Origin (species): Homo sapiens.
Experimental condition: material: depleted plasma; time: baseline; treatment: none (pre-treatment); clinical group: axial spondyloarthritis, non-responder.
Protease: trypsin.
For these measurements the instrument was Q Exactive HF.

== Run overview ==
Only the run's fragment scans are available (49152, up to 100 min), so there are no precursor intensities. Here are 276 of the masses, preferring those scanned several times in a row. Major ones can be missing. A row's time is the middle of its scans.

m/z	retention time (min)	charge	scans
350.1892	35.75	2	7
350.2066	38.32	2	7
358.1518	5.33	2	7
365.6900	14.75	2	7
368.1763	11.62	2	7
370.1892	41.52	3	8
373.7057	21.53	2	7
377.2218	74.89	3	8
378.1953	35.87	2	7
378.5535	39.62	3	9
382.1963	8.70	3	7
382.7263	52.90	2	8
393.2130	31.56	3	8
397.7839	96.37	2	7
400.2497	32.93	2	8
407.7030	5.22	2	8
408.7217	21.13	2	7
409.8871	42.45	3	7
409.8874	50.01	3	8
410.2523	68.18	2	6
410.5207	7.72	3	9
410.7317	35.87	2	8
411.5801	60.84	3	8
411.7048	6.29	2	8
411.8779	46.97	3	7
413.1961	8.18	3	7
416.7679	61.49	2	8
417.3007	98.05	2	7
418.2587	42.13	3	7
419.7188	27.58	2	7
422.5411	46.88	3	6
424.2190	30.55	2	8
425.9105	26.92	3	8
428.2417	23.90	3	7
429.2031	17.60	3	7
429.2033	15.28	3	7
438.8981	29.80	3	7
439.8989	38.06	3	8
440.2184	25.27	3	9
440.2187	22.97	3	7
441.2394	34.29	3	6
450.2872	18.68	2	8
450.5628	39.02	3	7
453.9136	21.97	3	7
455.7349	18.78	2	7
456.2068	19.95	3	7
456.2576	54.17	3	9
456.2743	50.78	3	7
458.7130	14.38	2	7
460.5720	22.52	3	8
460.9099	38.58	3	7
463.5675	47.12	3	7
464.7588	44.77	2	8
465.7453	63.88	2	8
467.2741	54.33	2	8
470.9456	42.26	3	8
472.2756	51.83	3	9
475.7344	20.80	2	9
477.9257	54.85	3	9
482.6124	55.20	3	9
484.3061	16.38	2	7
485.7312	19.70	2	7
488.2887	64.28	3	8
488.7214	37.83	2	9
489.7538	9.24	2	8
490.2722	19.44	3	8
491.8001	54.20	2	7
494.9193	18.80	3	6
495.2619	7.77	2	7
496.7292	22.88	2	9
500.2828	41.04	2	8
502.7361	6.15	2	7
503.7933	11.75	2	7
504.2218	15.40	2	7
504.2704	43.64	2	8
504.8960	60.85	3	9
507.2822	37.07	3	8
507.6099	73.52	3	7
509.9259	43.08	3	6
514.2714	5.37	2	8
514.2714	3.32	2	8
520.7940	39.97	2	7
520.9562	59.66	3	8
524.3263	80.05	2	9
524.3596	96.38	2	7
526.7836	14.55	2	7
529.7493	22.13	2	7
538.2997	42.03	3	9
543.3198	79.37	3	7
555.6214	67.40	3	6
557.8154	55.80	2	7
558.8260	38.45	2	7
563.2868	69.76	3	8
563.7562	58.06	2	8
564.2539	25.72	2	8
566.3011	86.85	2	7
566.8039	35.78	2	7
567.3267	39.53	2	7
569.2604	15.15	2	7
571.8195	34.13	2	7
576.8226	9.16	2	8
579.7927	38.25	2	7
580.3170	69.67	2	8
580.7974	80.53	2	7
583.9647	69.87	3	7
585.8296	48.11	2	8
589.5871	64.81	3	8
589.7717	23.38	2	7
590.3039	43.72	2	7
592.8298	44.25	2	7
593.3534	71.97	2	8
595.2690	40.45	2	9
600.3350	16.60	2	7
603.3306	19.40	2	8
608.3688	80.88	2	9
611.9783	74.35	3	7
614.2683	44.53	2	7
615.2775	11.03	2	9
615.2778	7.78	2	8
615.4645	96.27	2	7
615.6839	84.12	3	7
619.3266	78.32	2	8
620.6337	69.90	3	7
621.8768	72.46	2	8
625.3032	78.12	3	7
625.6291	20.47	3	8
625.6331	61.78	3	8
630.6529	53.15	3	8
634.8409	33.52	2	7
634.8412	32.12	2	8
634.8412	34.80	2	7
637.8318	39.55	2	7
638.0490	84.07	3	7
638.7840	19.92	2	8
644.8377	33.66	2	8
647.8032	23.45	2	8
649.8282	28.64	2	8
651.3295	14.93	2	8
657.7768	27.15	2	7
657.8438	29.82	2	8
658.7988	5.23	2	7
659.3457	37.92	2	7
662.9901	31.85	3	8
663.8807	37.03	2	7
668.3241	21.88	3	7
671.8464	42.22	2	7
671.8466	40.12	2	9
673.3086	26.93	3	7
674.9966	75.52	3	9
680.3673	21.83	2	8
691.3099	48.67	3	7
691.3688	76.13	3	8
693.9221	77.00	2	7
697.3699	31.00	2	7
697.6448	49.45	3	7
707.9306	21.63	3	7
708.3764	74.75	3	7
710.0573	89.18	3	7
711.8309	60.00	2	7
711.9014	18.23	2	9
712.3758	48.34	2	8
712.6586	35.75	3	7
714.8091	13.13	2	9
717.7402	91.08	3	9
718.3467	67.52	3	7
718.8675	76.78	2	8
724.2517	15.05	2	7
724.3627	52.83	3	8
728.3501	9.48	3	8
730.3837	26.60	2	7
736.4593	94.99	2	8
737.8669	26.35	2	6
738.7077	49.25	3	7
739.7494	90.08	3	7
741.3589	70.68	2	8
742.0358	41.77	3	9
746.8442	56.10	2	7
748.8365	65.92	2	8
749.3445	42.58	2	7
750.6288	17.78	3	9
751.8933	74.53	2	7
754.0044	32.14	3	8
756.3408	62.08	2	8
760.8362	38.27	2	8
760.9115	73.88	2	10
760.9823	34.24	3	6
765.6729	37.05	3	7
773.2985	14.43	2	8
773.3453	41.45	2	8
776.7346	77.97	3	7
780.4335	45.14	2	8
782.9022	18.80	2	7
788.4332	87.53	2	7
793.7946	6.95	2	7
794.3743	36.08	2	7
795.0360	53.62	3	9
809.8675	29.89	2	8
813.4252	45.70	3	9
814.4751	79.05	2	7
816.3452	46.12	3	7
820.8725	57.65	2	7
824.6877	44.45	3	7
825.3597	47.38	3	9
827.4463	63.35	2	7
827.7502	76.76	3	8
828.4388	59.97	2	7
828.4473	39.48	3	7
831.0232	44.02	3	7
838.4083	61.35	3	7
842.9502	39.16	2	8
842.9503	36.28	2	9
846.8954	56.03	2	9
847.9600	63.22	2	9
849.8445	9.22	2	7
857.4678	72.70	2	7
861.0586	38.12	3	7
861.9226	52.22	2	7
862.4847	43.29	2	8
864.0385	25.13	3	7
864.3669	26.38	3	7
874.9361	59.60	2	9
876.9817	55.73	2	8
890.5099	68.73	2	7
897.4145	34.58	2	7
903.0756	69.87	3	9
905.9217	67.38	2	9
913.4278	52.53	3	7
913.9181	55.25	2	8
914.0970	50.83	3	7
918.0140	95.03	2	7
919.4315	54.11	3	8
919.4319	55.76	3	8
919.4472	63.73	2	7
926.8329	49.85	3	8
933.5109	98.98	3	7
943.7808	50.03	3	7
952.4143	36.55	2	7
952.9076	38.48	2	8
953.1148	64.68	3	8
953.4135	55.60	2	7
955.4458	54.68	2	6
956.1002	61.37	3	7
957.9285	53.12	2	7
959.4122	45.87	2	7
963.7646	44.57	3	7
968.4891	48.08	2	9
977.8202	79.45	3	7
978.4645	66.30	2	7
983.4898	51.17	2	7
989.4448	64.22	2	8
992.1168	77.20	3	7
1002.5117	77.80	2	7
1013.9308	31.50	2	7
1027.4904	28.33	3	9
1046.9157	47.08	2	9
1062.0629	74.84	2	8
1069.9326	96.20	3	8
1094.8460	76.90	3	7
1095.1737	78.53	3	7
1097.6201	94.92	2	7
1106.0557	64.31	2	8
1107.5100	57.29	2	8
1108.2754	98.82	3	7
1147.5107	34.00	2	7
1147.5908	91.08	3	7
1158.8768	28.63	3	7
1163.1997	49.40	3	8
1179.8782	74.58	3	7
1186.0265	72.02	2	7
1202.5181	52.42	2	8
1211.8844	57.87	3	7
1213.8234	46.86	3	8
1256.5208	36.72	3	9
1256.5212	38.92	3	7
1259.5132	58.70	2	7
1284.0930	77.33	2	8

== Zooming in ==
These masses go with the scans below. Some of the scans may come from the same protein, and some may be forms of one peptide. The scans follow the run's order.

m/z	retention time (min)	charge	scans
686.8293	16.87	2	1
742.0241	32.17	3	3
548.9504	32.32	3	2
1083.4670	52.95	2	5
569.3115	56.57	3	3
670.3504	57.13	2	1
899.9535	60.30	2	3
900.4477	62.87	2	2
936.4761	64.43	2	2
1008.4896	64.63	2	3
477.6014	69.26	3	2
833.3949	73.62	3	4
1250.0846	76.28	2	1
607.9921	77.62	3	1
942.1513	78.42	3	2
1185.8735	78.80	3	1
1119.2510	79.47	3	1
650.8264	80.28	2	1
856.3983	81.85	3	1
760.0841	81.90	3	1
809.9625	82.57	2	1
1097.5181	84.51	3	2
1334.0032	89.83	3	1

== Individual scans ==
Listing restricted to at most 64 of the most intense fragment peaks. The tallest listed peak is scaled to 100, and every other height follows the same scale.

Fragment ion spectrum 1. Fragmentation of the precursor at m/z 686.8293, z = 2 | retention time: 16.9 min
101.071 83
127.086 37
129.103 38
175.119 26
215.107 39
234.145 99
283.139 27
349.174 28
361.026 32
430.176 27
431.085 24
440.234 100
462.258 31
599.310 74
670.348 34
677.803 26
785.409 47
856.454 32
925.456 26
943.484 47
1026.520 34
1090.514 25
What each peak is: y2 +SK 234.145, y3 +D 349.174, y4 +L 462.258, y5 +H 599.310, y7 +SV 785.409, y8 +A 856.454, y9 +S 943.484, y10 +M[Oxidation] 1090.514, b3 +GPQ 283.139, b4 +M[Oxidation] 430.176, y1-H2O 129.103, y9-H2O 925.456, y10-CH4SO 1026.520, a2 127.086, immonium Q 101.071
Top candidate: GPQM[Oxidation]SASVHLDSK - high, 99%
Protein: Apolipoprotein B-100 (APOB, P04114)

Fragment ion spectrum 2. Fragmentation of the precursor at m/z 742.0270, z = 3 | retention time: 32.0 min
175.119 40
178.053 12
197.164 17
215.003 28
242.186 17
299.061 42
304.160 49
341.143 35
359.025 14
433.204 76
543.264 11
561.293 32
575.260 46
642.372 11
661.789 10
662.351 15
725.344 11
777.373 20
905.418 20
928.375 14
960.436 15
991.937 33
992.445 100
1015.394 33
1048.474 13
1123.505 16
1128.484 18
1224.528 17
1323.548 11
What each peak is: y1 +R 175.119, y2 +E 304.160, y3 +E 433.204, y4 +K 561.293, y5 +T 662.351, y6 +D 777.373, y7 +C[Trioxidation] 928.375, y8 +S 1015.394, y9 +L 1128.484, y11++ +GH 661.789, y17++ 991.937, y18++ +I 1048.474, b2 +KI 242.186, b6 642.372
Top candidate: KITEVALM[Oxidation]GHLSC[Trioxidation]DTKEER - fairly high, 90%
Protein: Apolipoprotein B-100 (APOB, P04114)

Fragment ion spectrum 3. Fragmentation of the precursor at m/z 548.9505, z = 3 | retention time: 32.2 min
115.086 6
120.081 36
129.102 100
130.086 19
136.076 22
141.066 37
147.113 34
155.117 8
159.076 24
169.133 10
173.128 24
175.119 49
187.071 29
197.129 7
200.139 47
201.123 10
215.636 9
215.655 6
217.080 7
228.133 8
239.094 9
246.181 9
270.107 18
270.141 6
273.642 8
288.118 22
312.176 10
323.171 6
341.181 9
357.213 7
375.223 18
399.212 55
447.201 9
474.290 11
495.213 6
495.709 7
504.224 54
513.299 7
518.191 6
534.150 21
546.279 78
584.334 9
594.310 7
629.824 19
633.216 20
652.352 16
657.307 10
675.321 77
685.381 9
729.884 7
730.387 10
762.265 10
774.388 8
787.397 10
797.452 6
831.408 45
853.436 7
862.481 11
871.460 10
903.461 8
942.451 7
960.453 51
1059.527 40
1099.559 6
What each peak is: y1 +R 175.119, y2 +H 312.176, y3 +S 399.212, y4 +F 546.279, y4++ 273.642, y5 +E 675.321, y6 +V 774.388, y7 +G 831.408, y8 +Q[Deamidated] 960.453, y9 +V 1059.527, y10++ +K 594.310, y11++ +A 629.824, y13++ +TV 729.884, y14++ +D 787.397, b2 +AD 187.071, b3 +T 288.118, b7 685.381, b9 +Q[Deamidated]G 871.460, b11 +VE 1099.559, y5-H2O 657.307, y8-H2O 942.451, b3-H2O 270.107, b9-H2O 853.436, a2 159.076, internal-TV-CO 173.128, internal-AK 200.139, internal-TV 201.123, internal-DT 217.080, internal-KVQ[Deamidated] 357.213, immonium F 120.081, y13++ isotope 730.387
Top candidate: ADTVAKVQ[Deamidated]GVEFSHR - high, 99%
Protein: Apolipoprotein B-100 (APOB, P04114)

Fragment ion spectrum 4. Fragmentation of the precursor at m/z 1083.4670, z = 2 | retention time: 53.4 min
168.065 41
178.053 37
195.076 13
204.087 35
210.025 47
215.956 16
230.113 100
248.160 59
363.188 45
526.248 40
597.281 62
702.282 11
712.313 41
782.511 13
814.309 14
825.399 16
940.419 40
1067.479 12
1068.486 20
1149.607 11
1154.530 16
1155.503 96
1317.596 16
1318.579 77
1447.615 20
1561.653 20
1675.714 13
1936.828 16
What each peak is: y2 +TK 248.160, y3 +N[Deamidated] 363.188, y4 +Y 526.248, y5 +A 597.281, y6 +D 712.313, y7 +L 825.399, y8 +D 940.419, y9 +Q 1068.486, y10 +S 1155.503, y11 +Y 1318.579, y12 +E 1447.615, y13 +N 1561.653, y14 +N 1675.714, y16 +FN 1936.828, b2 +TQ 230.113, b6-NH3 702.282
Top candidate: TQFNNNEYSQDLDAYN[Deamidated]TK - high, 99%
Protein: Apolipoprotein B-100 (APOB, P04114)

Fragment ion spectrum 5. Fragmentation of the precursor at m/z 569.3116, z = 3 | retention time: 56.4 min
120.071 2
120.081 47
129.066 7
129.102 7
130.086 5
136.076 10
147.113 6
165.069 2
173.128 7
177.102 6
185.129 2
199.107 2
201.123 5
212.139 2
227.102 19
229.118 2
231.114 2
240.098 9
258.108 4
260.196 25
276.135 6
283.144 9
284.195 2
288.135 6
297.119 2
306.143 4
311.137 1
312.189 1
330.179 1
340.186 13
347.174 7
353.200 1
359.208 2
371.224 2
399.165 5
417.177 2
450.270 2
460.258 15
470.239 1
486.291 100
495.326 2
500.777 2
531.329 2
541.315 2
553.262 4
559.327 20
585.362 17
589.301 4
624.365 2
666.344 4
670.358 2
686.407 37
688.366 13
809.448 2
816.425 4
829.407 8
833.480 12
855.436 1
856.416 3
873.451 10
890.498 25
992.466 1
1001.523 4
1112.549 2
What each peak is: y1 +K 147.113, y2 +I 260.196, y4 +PE 486.291, y5 +V 585.362, y6 +T 686.407, y7 +F 833.480, y8 +G 890.498, b2 +M[Oxidation]K 276.135, b3 +A 347.174, b4 +L 460.258, b5 +V 559.327, b6 +E 688.366, b7 +Q 816.425, b8 +G 873.451, y1-H2O 129.102, y1-NH3 130.086, y9-NH3 1001.523, y9-H2O++ 500.777, b2-CH4SO 212.139, b5-CH4SO 495.326, b5-H2O 541.315, b6-H2O 670.358, b8-CH4SO 809.448, b8-H2O 855.436, b8-NH3 856.416, a5 531.329, internal-TV-CO 173.128, internal-AL 185.129, internal-PE-CO 199.107, internal-TV 201.123, internal-PE 227.102, internal-VE 229.118, internal-EQ-H2O 240.098, internal-EQ 258.108, internal-ALV 284.195, internal-GFT-H2O 288.135, internal-GFT 306.143, internal-PEI 340.186, immonium F 120.081
Top candidate: M[Oxidation]KALVEQGFTVPEIK - high, 99%
Protein: Apolipoprotein B-100 (APOB, P04114)

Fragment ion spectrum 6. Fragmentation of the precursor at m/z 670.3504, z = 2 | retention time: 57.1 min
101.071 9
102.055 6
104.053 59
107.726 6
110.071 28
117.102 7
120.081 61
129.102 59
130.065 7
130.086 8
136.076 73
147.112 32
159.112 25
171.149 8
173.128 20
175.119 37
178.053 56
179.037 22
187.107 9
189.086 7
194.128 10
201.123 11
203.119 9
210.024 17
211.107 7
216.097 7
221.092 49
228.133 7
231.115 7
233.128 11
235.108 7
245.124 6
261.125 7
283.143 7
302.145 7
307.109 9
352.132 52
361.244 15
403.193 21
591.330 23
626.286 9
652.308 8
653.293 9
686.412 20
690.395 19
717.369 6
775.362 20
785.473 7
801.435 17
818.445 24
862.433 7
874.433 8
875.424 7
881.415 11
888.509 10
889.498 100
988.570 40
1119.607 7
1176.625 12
What each peak is: y1 +K 147.112, y3 +TL 361.244, y5 +TQ[Deamidated] 591.330, y6 +V 690.395, y8 +AQ 889.498, y9 +V 988.570, y10 +M 1119.607, y11 +G 1176.625, b2 +YG 221.092, b3 +M 352.132, y1-H2O 129.102, y1-NH3 130.086, y7-NH3 801.435, internal-VT-CO 173.128, internal-VT 201.123, internal-MV-CO 203.119, internal-QV 228.133, internal-MV 231.115, immonium Q 101.071, immonium M 104.053, immonium Y 136.076
Top candidate: YGMVAQVTQ[Deamidated]TLK - high, 98%
Protein: Apolipoprotein B-100 (APOB, P04114)

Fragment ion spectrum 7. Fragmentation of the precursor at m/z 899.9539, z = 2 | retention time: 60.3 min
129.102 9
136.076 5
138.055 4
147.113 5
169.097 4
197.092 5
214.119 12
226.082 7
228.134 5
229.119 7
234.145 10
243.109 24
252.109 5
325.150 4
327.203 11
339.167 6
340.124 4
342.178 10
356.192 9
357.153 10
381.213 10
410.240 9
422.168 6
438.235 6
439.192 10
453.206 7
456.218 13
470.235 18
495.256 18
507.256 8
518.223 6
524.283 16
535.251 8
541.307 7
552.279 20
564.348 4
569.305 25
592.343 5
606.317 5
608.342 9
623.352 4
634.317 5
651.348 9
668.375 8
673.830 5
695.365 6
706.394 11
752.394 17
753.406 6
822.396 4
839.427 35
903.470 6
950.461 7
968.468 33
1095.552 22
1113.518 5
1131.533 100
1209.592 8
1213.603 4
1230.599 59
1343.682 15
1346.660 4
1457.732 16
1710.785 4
What each peak is: y1 +K 147.113, y2 +S 234.145, y3 +F 381.213, y4 +N 495.256, y5 +L 608.342, y7 +GS 752.394, y8 +S 839.427, y9 +E 968.468, y10 +Y 1131.533, y11 +V 1230.599, y12 +L 1343.682, y13 +N 1457.732, b2 +VN 214.119, b3 +Q 342.178, b4 +N 456.218, b5 +L 569.305, b6 +V 668.375, y1-H2O 129.102, y8-NH3 822.396, y9-H2O 950.461, y10-H2O 1113.518, b2-NH3 197.092, b3-NH3 325.150, b4-NH3 439.192, b5-NH3 552.279, b6-NH3 651.348, a5 541.307, internal-NL 228.134, internal-NQ 243.109, internal-NLV 327.203, internal-QNL 356.192, internal-NQN 357.153, internal-NQNL 470.235, immonium Y 136.076
Top candidate: VNQNLVYESGSLNFSK - high, 99%
Protein: Apolipoprotein B-100 (APOB, P04114)

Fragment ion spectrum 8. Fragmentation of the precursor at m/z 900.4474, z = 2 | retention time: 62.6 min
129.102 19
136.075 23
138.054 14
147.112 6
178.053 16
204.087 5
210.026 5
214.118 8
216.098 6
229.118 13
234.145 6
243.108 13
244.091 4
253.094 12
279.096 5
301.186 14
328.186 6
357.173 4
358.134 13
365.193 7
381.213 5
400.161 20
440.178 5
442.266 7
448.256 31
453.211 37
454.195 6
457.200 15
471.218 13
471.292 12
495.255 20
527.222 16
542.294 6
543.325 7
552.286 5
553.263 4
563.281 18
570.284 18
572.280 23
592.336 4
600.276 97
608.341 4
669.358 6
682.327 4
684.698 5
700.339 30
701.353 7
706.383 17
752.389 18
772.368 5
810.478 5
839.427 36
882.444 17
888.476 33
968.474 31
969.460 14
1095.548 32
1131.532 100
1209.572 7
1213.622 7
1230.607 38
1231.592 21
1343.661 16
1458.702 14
Against scan 7, this peptide measures about 0.99 Da heavier. The peaks in common include scan 7's y4, y5, y7, y8, y9, y10, y11 and y12. Shifted by that mass: scan 7's b4 to 457.200, b5 to 570.284, b6 to 669.358, y13 to 1458.702.
What each peak is: y1 +K 147.112, y2 +S 234.145, y3 +F 381.213, y4 +N 495.255, y5 +L 608.341, y7 +GS 752.389, y8 +S 839.427, y9 +E 968.474, y10 +Y 1131.532, y11 +V 1230.607, y12 +L 1343.661, y13 +N[Deamidated] 1458.702, b2 +VN 214.118, b4 +QN[Deamidated] 457.200, b5 +L 570.284, b6 +V 669.358, y1-H2O 129.102, b4-NH3 440.178, b5-H2O 552.286, b5-NH3 553.263, a5 542.294, internal-N[Deamidated]LV 328.186, internal-NQN[Deamidated] 358.134, internal-NQN[Deamidated]L 471.218, immonium Y 136.075
Top candidate: VNQN[Deamidated]LVYESGSLNFSK - fairly high, 90% or VNQ[Deamidated]NLVYESGSLNFSK - very low, 5%
Positional isomers that this scan does not fully resolve.
Protein: Apolipoprotein B-100 (APOB, P04114)

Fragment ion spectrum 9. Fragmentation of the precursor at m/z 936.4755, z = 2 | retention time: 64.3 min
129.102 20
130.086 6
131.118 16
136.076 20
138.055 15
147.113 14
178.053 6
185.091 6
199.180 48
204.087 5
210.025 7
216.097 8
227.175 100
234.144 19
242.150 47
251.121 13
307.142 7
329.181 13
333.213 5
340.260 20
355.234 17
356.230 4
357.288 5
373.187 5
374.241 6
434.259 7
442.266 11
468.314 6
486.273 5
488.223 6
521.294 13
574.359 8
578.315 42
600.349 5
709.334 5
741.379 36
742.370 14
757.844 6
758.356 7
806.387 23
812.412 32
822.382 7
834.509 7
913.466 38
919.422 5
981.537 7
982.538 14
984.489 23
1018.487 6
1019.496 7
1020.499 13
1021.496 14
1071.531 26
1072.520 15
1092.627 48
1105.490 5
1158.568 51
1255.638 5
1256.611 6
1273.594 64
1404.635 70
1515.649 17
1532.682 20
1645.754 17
What each peak is: y1 +K 147.113, y2 +S 234.144, y3 +V 333.213, y4 +T 434.259, y5 +S 521.294, y6 +G 578.315, y7 +Y 741.379, y8 +A 812.412, y9 +T 913.466, y10 +A 984.489, y11 +S 1071.531, y12 +S 1158.568, y13 +D 1273.594, y14 +M 1404.635, y15 +Q 1532.682, y16 +L 1645.754, b2 +LL 227.175, b3 +L 340.260, b4 +Q 468.314, y1-H2O 129.102, y1-NH3 130.086, y15-NH3 1515.649, y15-H2O++ 757.844, a2 199.180, internal-LQ 242.150, internal-LLQ 355.234, internal-LQM 373.187, internal-LLQM 486.273, immonium Y 136.076
Top candidate: LLLQMDSSATAYGSTVSK - high, 99%
Protein: Apolipoprotein B-100 (APOB, P04114)

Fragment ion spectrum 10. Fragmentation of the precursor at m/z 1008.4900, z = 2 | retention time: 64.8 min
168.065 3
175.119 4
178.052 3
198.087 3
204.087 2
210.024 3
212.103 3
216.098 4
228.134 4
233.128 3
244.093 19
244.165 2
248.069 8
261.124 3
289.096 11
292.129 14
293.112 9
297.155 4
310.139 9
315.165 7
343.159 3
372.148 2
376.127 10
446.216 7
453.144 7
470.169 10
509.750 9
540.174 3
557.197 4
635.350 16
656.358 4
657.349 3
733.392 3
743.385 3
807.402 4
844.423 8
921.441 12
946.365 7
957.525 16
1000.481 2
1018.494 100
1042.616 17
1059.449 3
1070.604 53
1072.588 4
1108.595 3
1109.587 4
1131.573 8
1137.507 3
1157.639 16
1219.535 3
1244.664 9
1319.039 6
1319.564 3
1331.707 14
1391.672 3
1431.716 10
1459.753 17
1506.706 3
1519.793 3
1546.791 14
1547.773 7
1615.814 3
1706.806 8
What each peak is: y2 +QY 310.139, y3 +C[Carbamidomethyl] 470.169, y4 +S 557.197, y8 946.365, y9 +I 1059.449, b4 446.216, b6 +PL 656.358, b7 +S 743.385, b8 +T 844.423, b9 +L 957.525, b10 +I 1070.604, b11 +S 1157.639, b12 +S 1244.664, b13 +S 1331.707, b14 +Q 1459.753, b15 +S 1546.791, b16 +C[Carbamidomethyl] 1706.806, y2-H2O 292.129, y2-NH3 293.112, y3-NH3 453.144, y4-NH3 540.174, b13-H2O++ 657.349, internal-QSC[Carbamidomethyl] 376.127
Top candidate: GMTRPLSTLISSSQSC[Carbamidomethyl]QY - fairly high, 90%
Protein: Apolipoprotein B-100 (APOB, P04114)

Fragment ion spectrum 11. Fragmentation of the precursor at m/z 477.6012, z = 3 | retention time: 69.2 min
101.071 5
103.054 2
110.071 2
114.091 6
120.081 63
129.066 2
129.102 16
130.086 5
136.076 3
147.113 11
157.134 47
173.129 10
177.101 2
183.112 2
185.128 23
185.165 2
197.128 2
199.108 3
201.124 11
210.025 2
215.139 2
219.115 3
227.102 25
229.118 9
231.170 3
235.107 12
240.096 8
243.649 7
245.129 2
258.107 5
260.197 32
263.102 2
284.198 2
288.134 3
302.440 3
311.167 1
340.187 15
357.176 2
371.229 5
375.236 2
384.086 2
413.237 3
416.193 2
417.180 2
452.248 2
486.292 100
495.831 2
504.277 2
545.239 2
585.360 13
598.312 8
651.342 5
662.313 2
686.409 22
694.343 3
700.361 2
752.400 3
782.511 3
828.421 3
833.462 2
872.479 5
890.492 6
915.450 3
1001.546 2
Against scan 5, this peptide measures about 275.13 Da lighter. Recurring here: that scan's y1, y2, y4, y5, y6, y7 and y8. Shifted by that mass: scan 5's b4 to 185.128 (b2 here), b5 to 284.198 (b3 here), b6 to 413.237 (b4 here), b8 to 598.312 (b6 here).
What each peak is: y1 +K 147.113, y2 +I 260.197, y4 +PE 486.292, y4++ 243.649, y5 +V 585.360, y6 +T 686.409, y7 +F 833.462, y8 +G 890.492, b2 +AL 185.128, b3 +V 284.198, b4 +E 413.237, b6 +QG 598.312, y1-H2O 129.102, y1-NH3 130.086, y3-H2O 371.229, y8-H2O 872.479, y9-NH3 1001.546, b8-H2O 828.421, a2 157.134, internal-TV-CO 173.129, internal-TV-H2O 183.112, internal-VP 197.128, internal-PE-CO 199.108, internal-TV 201.124, internal-PE 227.102, internal-VE 229.118, internal-EQ-H2O 240.096, internal-EQ 258.107, internal-PEI 340.187, internal-VEQ 357.176, immonium Q 101.071, immonium F 120.081
Top candidate: ALVEQGFTVPEIK - high, 99%
Protein: Apolipoprotein B-100 (APOB, P04114)

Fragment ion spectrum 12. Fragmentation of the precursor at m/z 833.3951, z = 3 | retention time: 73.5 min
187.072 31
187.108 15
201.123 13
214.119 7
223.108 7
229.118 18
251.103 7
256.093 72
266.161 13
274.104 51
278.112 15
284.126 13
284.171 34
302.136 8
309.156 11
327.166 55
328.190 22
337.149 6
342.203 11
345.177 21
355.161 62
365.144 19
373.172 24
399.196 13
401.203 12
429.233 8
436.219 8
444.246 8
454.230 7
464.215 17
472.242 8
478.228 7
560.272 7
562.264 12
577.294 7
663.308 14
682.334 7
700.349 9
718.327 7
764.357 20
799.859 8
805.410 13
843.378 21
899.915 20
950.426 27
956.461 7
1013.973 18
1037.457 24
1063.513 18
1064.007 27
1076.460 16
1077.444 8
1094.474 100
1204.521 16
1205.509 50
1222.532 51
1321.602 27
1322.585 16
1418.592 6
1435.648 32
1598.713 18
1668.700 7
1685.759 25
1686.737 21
What each peak is: y2 +HK 284.171, y3 +D 399.196, y4 +Y 562.264, y5 +T 663.308, y6 +T 764.357, y8 +GE 950.426, y9 +S 1037.457, y10 +G 1094.474, y11 +Q 1222.532, y12 +V 1321.602, y13 +N 1435.648, y13++ 718.327, y14 +Y 1598.713, y14++ 799.859, y15 +S 1685.759, y15++ 843.378, y16++ +L 899.915, y17++ +L 956.461, y18++ +D 1013.973, b2 +AD 187.072, b3 +S 274.104, b4 +V 373.172, b5 +V 472.242, b7 +DL 700.349, y2-H2O 266.161, y10-H2O 1076.460, y10-NH3 1077.444, y11-H2O 1204.521, y11-NH3 1205.509, y15-NH3 1668.700, b3-H2O 256.093, b4-H2O 355.161, b5-H2O 454.230, b7-H2O 682.334, a4 345.177, a5 444.246, internal-SV 187.108, internal-LS 201.123, internal-NV 214.119, internal-SY-CO 223.108, internal-DL 229.118, internal-SY 251.103, internal-YN 278.112, internal-DSV-H2O 284.126, internal-DSV 302.136, internal-VDL 328.190, internal-DLL 342.203, internal-SYN 365.144, internal-DSVV 401.203, internal-DLLS 429.233, internal-SYNV 464.215, internal-LSYN 478.228
Top candidate: ADSVVDLLSYNVQGSGETTYDHK - high, 99%
Protein: Apolipoprotein B-100 (APOB, P04114)

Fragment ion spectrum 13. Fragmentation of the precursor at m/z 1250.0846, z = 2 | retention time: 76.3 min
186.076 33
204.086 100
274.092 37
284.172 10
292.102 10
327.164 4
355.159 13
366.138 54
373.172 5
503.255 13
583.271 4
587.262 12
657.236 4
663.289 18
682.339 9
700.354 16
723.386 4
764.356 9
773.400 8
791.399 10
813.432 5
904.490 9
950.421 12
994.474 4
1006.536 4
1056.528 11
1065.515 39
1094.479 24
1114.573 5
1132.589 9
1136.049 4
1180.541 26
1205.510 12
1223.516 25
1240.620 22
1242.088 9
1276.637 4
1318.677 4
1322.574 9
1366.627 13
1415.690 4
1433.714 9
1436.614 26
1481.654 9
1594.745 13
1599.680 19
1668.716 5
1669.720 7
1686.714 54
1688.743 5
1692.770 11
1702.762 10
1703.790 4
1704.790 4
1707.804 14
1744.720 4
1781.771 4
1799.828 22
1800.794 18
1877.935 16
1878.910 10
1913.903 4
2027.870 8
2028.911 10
Against scan 12, the neutral mass is about 0.99 Da heavier. Recurring here: scan 12's b4, b7, y2, y6, y8 and y10. Moved by the same mass: scan 12's y11 to 1223.516, y12 to 1322.574, y13 to 1436.614, y14 to 1599.680, y15 to 1686.714.
What each peak is: y2 +HK 284.172, y6 764.356, y8 +GE 950.421, y10 +GS 1094.479, y11 +Q[Deamidated] 1223.516, y12 +V 1322.574, y13 +N 1436.614, y14 +Y 1599.680, y15 +S 1686.714, y16 +L 1799.828, b4 373.172, b6 +VD 587.262, b7 +L 700.354, b8 +L 813.432, b12 1276.637, y11-H2O 1205.510, y15-H2O 1668.716, y15-NH3 1669.720, y16-H2O 1781.771, b4-H2O 355.159, b7-H2O 682.339
Top candidate: ADSVVDLLSYNVQ[Deamidated]GSGETTYDHK - high, 99%
Protein: Apolipoprotein B-100 (APOB, P04114)

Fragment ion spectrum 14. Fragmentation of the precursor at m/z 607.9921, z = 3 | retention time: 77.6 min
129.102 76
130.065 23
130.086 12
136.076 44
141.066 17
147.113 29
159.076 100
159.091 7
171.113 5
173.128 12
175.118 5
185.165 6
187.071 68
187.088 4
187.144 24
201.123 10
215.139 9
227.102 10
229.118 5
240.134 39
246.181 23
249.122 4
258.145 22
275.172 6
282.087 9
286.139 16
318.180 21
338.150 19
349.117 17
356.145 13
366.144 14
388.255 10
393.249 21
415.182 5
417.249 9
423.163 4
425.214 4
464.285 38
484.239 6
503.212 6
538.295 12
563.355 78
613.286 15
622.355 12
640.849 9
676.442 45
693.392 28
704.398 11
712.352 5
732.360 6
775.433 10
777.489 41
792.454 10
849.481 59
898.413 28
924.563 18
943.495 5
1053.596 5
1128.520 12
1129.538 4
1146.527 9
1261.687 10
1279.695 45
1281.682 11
What each peak is: y1 +K 147.113, y2 +V 246.181, y3 +F 393.249, y4 +A 464.285, y5 +V 563.355, y6 +I 676.442, y7 +T 777.489, y8 +F 924.563, y9 +E 1053.596, y11 +PQ[Deamidated] 1279.695, y12++ +K 704.398, b2 +DA 187.071, b3 +V 286.139, b4 +E 415.182, b8 898.413, b10 +FT 1146.527, y1-H2O 129.102, y1-NH3 130.086, y11-H2O 1261.687, b10-H2O 1128.520, a2 159.076, a3 258.145, internal-AV 171.113, internal-TI-CO 187.144, internal-VE-CO 201.123, internal-TI 215.139, internal-PQ[Deamidated] 227.102, internal-VE 229.118, internal-FT 249.122, internal-VAF 318.180, internal-PQ[Deamidated]E 356.145, internal-VAFV 417.249, internal-EKPQ[Deamidated] 484.239, internal-PQ[Deamidated]EF 503.212
Top candidate: DAVEKPQ[Deamidated]EFTIVAFVK - high, 98%
Protein: Apolipoprotein B-100 (APOB, P04114)

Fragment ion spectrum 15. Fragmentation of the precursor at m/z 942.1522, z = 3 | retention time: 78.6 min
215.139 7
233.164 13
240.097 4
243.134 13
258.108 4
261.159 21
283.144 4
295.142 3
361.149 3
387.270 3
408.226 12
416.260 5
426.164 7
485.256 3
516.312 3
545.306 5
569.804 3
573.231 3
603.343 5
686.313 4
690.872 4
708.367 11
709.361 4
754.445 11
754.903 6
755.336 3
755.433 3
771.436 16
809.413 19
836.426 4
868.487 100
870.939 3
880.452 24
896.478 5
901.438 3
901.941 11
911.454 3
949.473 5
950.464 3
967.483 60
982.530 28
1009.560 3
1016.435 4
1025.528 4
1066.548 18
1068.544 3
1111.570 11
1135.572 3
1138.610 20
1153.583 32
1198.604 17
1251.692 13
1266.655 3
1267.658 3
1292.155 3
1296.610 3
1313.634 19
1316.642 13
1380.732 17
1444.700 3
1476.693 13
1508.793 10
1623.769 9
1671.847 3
What each peak is: y3 +LQR 416.260, y4 +E 545.306, y5 +Y 708.367, y6 +T 809.413, y7 +A 880.452, y8 +S 967.483, y9 +V 1066.548, y10 +S 1153.583, y11 +Y 1316.642, y12 +Q 1444.700, b2 +LE 243.134, b4 +LE 485.256, b6 +LR 754.445, b9 +PTG 1009.560, b10 +E 1138.610, b10++ 569.804, b11 +I 1251.692, b12 +E 1380.732, b12++ 690.872, b13 +Q 1508.793, b13++ 754.903, b14 +Y 1671.847, b14++ 836.426, y8-H2O 949.473, y8-NH3 950.464, y10-H2O 1135.572, b15-H2O++ 870.939, a2 215.139, internal-EQ-H2O 240.097, internal-EQ 258.108
Top candidate: LELELRPTGEIEQYSVSATYELQR - high, 99%
Protein: Apolipoprotein B-100 (APOB, P04114)
Likely also present: IFFYDSENPPASEVLR/2 at m/z 942.46, with b2 261.159, y3 387.270, b3 408.226, y4 516.312, y5 603.343, b5 686.313, y7 771.436, y8 868.487, y9 982.530, b8 1016.435, y10 1111.570, y11 1198.604, y12 1313.634, y13 1476.693, y14 1623.769

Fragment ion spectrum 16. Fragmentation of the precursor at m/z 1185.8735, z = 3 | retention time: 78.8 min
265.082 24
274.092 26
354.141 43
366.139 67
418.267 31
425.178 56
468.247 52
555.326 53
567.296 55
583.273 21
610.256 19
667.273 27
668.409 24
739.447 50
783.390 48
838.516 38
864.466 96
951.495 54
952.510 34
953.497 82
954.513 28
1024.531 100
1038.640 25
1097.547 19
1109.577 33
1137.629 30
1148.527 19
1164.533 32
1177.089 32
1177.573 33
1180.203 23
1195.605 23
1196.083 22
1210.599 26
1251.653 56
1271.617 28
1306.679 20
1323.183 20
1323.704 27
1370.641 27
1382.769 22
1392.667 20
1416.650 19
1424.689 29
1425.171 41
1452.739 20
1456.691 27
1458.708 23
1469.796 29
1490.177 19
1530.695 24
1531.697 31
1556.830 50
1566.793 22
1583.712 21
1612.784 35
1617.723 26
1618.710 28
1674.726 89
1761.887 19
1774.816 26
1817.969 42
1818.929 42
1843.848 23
What each peak is: y4 468.247, y5 +D 583.273, y7 +SL 783.390, y9 +GL 953.497, y10 +A 1024.531, y11 +I 1137.629, y12 +N 1251.653, y20++ 1097.547, y26++ 1424.689, y27++ +M 1490.177, parent-NH3+++ 1180.203, internal-DHT 354.141
Top candidate: LSNDM[Oxidation]MGSYAEM[Oxidation]KFDHTNSLNIAGLSLDFSSK - low, 50% or LSNDMM[Oxidation]GSYAEM[Oxidation]KFDHTNSLNIAGLSLDFSSK - very low, 25% or LSNDM[Oxidation]M[Oxidation]GSYAEMKFDHTNSLNIAGLSLDFSSK - very low, 15%
Positional isomers that this scan does not fully resolve.
Protein: Apolipoprotein B-100 (APOB, P04114)

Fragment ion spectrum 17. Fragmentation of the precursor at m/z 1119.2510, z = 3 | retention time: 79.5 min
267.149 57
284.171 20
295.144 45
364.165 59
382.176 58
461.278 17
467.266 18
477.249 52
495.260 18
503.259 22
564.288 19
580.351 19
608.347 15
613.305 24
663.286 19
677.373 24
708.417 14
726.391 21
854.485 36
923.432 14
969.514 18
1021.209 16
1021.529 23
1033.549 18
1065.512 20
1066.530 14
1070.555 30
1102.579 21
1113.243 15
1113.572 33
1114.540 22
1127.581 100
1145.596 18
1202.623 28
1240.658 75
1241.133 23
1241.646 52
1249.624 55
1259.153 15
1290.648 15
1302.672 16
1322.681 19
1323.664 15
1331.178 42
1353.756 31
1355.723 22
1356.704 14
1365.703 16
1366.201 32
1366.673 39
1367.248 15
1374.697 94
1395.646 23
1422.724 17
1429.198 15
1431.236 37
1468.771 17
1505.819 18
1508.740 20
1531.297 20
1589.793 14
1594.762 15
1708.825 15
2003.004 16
What each peak is: y2 +HK 284.171, y6 613.305, y7 +I 726.391, y8 +K 854.485, y9 +D 969.514, y10 +T 1070.555, y11 +G 1127.581, y11++ 564.288, y12 +L 1240.658, y13 +I 1353.756, y13++ 677.373, y14 +D 1468.771, y20++ 1033.549, y22++ +SH 1145.596, y23++ +N 1202.623, y24++ +L 1259.153, y25++ +S 1302.672, y26++ +G 1331.178, y27++ +S 1374.697, y28++ +L 1431.236, y30++ +SL 1531.297, b2 +FF 295.144, b3 +S 382.176, b4 +L 495.260, b5 +L 608.347, b12 1290.648, b15 +GLE 1589.793, b19 2003.004, y26-NH3++ 1322.681, y27-H2O++ 1365.703, y27-NH3++ 1366.201, y28-NH3++ 1422.724, b3-H2O 364.165, b4-H2O 477.249, a2 267.149, a4 467.266, a5 580.351, parent-H2O+++ 1113.243, parent-NH3+++ 1113.572, internal-FSLL 461.278
Top candidate: FFSLLSGSLNSHGLELNADILGTDKINSGAHK - high, 99%
Protein: Apolipoprotein B-100 (APOB, P04114)

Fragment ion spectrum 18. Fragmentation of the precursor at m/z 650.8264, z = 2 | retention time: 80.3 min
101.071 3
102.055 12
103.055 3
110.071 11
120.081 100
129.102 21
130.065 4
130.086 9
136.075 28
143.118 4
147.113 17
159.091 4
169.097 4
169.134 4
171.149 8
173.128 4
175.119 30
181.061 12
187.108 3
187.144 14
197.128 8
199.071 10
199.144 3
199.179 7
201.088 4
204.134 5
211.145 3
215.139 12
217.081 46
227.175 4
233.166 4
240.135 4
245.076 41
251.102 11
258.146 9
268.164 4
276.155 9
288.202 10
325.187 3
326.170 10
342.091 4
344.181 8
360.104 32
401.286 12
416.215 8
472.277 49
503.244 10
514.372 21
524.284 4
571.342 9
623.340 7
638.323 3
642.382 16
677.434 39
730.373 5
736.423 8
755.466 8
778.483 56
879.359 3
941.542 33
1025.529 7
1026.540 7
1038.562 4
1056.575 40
What each peak is: y1 +R 175.119, y2 +L 288.202, y3 +I 401.286, y4 +L 514.372, y5 +Y 677.434, y6 +T 778.483, y7 +Y 941.542, y8 +D 1056.575, b2 +DE 245.076, b3 +D 360.104, y8-H2O 1038.562, b3-H2O 342.091, a2 217.081, internal-LI-CO 199.179, internal-LI 227.175, immonium E 102.055, immonium Y 136.075
Top candidate: DEDYTYLILR - high, 99%
Protein: Apolipoprotein B-100 (APOB, P04114)

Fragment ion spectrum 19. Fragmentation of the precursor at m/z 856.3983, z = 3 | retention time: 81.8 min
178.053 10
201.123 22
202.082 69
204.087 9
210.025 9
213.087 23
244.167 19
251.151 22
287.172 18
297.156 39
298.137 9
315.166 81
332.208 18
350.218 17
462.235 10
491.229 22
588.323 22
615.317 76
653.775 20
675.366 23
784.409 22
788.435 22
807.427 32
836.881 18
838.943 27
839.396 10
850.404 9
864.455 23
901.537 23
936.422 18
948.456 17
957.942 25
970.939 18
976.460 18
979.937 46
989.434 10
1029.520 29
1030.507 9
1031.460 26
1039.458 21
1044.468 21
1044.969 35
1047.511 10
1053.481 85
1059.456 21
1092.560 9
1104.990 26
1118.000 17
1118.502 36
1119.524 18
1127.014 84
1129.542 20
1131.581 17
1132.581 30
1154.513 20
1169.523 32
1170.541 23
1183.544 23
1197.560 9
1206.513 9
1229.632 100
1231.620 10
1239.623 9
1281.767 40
What each peak is: y9 976.460, y10 +A 1047.511, y15++ 836.881, y17++ +AQ 936.422, y18++ +S 979.937, y19++ +F 1053.481, y20++ +F 1127.014, y21++ +L 1183.544, b2 +NS 202.082, b3 +L 315.166, b4 +F 462.235, y18-H2O++ 970.939, y19-H2O++ 1044.468, y19-NH3++ 1044.969, y20-H2O++ 1118.000, y20-NH3++ 1118.502, b3-H2O 297.156, b3-NH3 298.137, a3 287.172, parent-H2O+++ 850.404
Top candidate: NSLFFSAQPFEITASTNNEGNLK with a potassium ion in place of a proton (+37.956 Da); the site is not settled - low, 40%
Protein: Apolipoprotein B-100 (APOB, P04114), if the peptide is right

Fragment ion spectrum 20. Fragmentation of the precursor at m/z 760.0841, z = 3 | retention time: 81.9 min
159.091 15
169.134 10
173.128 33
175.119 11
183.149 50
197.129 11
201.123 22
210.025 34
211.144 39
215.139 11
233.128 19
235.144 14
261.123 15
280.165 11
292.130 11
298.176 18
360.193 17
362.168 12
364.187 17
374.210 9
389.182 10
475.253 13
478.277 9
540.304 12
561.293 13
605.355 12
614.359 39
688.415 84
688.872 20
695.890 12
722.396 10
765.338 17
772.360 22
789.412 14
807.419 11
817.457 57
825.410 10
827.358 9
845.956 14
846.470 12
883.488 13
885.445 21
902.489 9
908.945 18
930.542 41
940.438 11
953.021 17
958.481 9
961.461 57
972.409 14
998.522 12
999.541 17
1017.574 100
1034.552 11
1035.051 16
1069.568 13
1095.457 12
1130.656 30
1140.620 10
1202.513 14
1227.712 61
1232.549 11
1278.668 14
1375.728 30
What each peak is: y6 825.410, y7 +D 940.438, y10 +PLK 1278.668, y11 +P 1375.728, y13++ +TT 789.412, y14++ +I 845.956, y15++ +I 902.489, y16++ +T 953.021, y17++ +Y 1034.552, b2 +LP 211.144, b3 +Y 374.210, b4 +T 475.253, a2 183.149, internal-PYT 362.168, immonium W 159.091, y17++ isotope 1035.051
Top candidate: LPYTIITTPPLKDFSLW[Oxidation]EK - medium, 70%
Protein: Apolipoprotein B-100 (APOB, P04114), if the peptide is right

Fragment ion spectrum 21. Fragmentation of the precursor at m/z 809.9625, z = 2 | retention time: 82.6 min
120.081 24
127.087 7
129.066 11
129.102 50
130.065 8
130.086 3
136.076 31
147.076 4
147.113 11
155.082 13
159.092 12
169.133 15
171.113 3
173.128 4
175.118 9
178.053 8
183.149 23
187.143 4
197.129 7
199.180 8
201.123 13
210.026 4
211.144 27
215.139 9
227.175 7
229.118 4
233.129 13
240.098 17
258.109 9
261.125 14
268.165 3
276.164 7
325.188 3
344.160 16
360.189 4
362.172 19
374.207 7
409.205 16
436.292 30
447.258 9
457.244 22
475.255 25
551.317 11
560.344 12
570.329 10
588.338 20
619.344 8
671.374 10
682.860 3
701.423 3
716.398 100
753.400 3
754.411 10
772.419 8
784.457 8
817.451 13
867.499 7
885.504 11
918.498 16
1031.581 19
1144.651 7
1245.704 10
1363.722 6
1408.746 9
What each peak is: y3 +KDF 409.205, y5 +PL 619.344, y6 +P 716.398, y7 +T 817.451, y8 +T 918.498, y9 +I 1031.581, y10 +I 1144.651, y11 +T 1245.704, b2 +LP 211.144, b3 +Y 374.207, b4 +T 475.255, b5 +I 588.338, b6 +I 701.423, b4-H2O 457.244, b5-H2O 570.329, b7-H2O 784.457, b8-H2O 885.504, a2 183.149, a4 447.258, a5 560.344, internal-TI-CO 187.143, internal-TI-H2O 197.129, internal-II-CO 199.180, internal-TI 215.139, internal-II 227.175, internal-PY-CO 233.129, internal-PY 261.125, internal-PYT-H2O 344.160, internal-PYT 362.172, internal-PPLK 436.292, internal-PPLKD 551.317, immonium F 120.081, immonium Y 136.076
Top candidate: LPYTIITTPPLKDF - high, 99%
Protein: Apolipoprotein B-100 (APOB, P04114)

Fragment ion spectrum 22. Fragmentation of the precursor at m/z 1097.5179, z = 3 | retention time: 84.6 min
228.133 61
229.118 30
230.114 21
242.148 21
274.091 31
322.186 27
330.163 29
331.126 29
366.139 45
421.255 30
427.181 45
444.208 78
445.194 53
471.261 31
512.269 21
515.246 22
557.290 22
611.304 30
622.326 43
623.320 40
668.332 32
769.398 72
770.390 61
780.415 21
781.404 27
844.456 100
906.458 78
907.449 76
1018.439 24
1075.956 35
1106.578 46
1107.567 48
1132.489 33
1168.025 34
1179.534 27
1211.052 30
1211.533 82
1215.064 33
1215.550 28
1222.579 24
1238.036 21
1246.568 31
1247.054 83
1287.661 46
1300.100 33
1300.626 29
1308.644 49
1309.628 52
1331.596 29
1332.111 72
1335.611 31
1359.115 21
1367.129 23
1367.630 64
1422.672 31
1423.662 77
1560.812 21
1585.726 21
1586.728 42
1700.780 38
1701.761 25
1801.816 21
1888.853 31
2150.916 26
What each peak is: y2 +FR 322.186, y3 +V 421.255, y5 +SN 622.326, y6 +F 769.398, y7 +H 906.458, y9 +SL 1106.578, y10++ +D 611.304, y11 +S 1308.644, y12 +N[Deamidated] 1423.662, y13 +Y 1586.728, y14 +N 1700.780, y15 +T 1801.816, y16 +S 1888.853, y17++ +M[Oxidation] 1018.439, y18 +D 2150.916, y18++ 1075.956, y19++ +I 1132.489, y20++ +A 1168.025, y21++ +S 1211.533, y22++ +A 1247.054, y24++ +GL 1332.111, y25++ +A 1367.630, b2 +LN 228.133, b4 +TD 444.208, b5 +I 557.290, y21-CH4SO++ 1179.534, y22-H2O++ 1238.036, y24-CH4SO++ 1300.100, y25-NH3++ 1359.115, b4-NH3 427.181, b7-NH3 668.332, b8-H2O 780.415, b8-NH3 781.404, internal-DI 229.118, internal-ASA 230.114, internal-IAG 242.148, internal-NTD 331.126
Top candidate: LNTDIAGLASAIDM[Oxidation]STNYN[Deamidated]SDSLHFSNVFR - low, 45% or LNTDIAGLASAIDM[Oxidation]STNYNSDSLHFSN[Deamidated]VFR - very low, 30% or LNTDIAGLASAIDM[Oxidation]STN[Deamidated]YNSDSLHFSNVFR - very low, 10%
Positional isomers that this scan does not fully resolve.
Protein: Apolipoprotein B-100 (APOB, P04114)

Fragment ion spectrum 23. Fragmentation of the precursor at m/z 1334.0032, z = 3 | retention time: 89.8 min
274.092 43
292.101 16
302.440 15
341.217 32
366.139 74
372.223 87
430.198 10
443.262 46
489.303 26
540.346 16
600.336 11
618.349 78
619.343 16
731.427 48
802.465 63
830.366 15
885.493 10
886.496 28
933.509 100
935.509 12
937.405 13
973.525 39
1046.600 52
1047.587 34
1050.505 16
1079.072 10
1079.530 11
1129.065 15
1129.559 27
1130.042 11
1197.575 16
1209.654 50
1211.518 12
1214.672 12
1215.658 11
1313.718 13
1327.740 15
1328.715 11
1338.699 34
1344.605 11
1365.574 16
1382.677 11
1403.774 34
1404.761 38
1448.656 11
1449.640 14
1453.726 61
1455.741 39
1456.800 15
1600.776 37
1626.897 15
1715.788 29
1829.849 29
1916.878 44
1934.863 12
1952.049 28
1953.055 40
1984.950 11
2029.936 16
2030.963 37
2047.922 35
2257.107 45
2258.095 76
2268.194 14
What each peak is: y4 372.223, y5 +A 443.262, y10 886.496, y11 +S 973.525, y13 +QI 1214.672, y14 +L 1327.740, y15 +Q[Deamidated] 1456.800, y17 +GL 1626.897, y21 1953.055, y27++ 1328.715, b7 937.405, b8 +I 1050.505, b9 +F 1197.575, b10 +M[Oxidation] 1344.605, b15 1934.863, b16 +L 2047.922, b16-H2O 2029.936, internal-GVIA 341.217
Top candidate: NDFFLHYIFM[Oxidation]ENAFELPTGAGLQ[Deamidated]LQISSSGVIAPGAK - fairly high, 85%
Protein: Apolipoprotein B-100 (APOB, P04114)

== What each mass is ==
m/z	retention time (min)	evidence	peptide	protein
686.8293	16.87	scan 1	GPQM[Oxidation]SASVHLDSK	APOB
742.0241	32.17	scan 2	KITEVALM[Oxidation]GHLSC[Trioxidation]DTKEER	APOB
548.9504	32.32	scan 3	ADTVAKVQ[Deamidated]GVEFSHR	APOB
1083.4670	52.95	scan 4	TQFNNNEYSQDLDAYN[Deamidated]TK	APOB
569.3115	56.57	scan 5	M[Oxidation]KALVEQGFTVPEIK	APOB
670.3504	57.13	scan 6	YGMVAQVTQ[Deamidated]TLK	APOB
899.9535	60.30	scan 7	VNQNLVYESGSLNFSK	APOB
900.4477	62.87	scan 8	VNQN[Deamidated]LVYESGSLNFSK (site uncertain)	APOB
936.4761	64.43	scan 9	LLLQMDSSATAYGSTVSK	APOB
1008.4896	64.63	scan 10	GMTRPLSTLISSSQSC[Carbamidomethyl]QY	APOB
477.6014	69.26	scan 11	ALVEQGFTVPEIK	APOB
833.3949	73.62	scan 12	ADSVVDLLSYNVQGSGETTYDHK	APOB
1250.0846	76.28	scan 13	ADSVVDLLSYNVQ[Deamidated]GSGETTYDHK	APOB
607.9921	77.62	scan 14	DAVEKPQ[Deamidated]EFTIVAFVK	APOB
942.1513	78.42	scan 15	LELELRPTGEIEQYSVSATYELQR	APOB
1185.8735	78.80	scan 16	LSNDM[Oxidation]MGSYAEM[Oxidation]KFDHTNSLNIAGLSLDFSSK (site uncertain)	APOB
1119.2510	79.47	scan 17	FFSLLSGSLNSHGLELNADILGTDKINSGAHK	APOB
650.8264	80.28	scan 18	DEDYTYLILR	APOB
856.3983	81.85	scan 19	NSLFFSAQPFEITASTNNEGNLK, carrying a potassium ion in place of a proton (+37.956 Da) at an undetermined site (only a guess)	APOB, if the peptide is right
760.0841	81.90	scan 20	LPYTIITTPPLKDFSLW[Oxidation]EK (uncertain)	APOB, if the peptide is right
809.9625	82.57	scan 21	LPYTIITTPPLKDF	APOB
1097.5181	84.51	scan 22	LNTDIAGLASAIDM[Oxidation]STNYN[Deamidated]SDSLHFSNVFR (site uncertain)	APOB
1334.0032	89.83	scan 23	NDFFLHYIFM[Oxidation]ENAFELPTGAGLQ[Deamidated]LQISSSGVIAPGAK	APOB

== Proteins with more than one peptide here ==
- Scans 1, 2, 3, 4, 5, 6, 7, 8, 9, 10, 11, 12, 13, 14, 15, 16, 17, 18, 21, 22 and 23: 19 peptides of Apolipoprotein B-100 (APOB, P04114). These scans cover residues 230-247, 276-287, 481-490, 823-859, 1001-1024, 1100-1118, 1146-1163, 1393-1415, 1462-1474, 1611-1642, 1738-1769, 1853-1897, 1985-2002, 2044-2059, 2577-2591, 2970-2985 and 3137-3150 of its 4563 residues. Scans 19 and 20 may belong here too.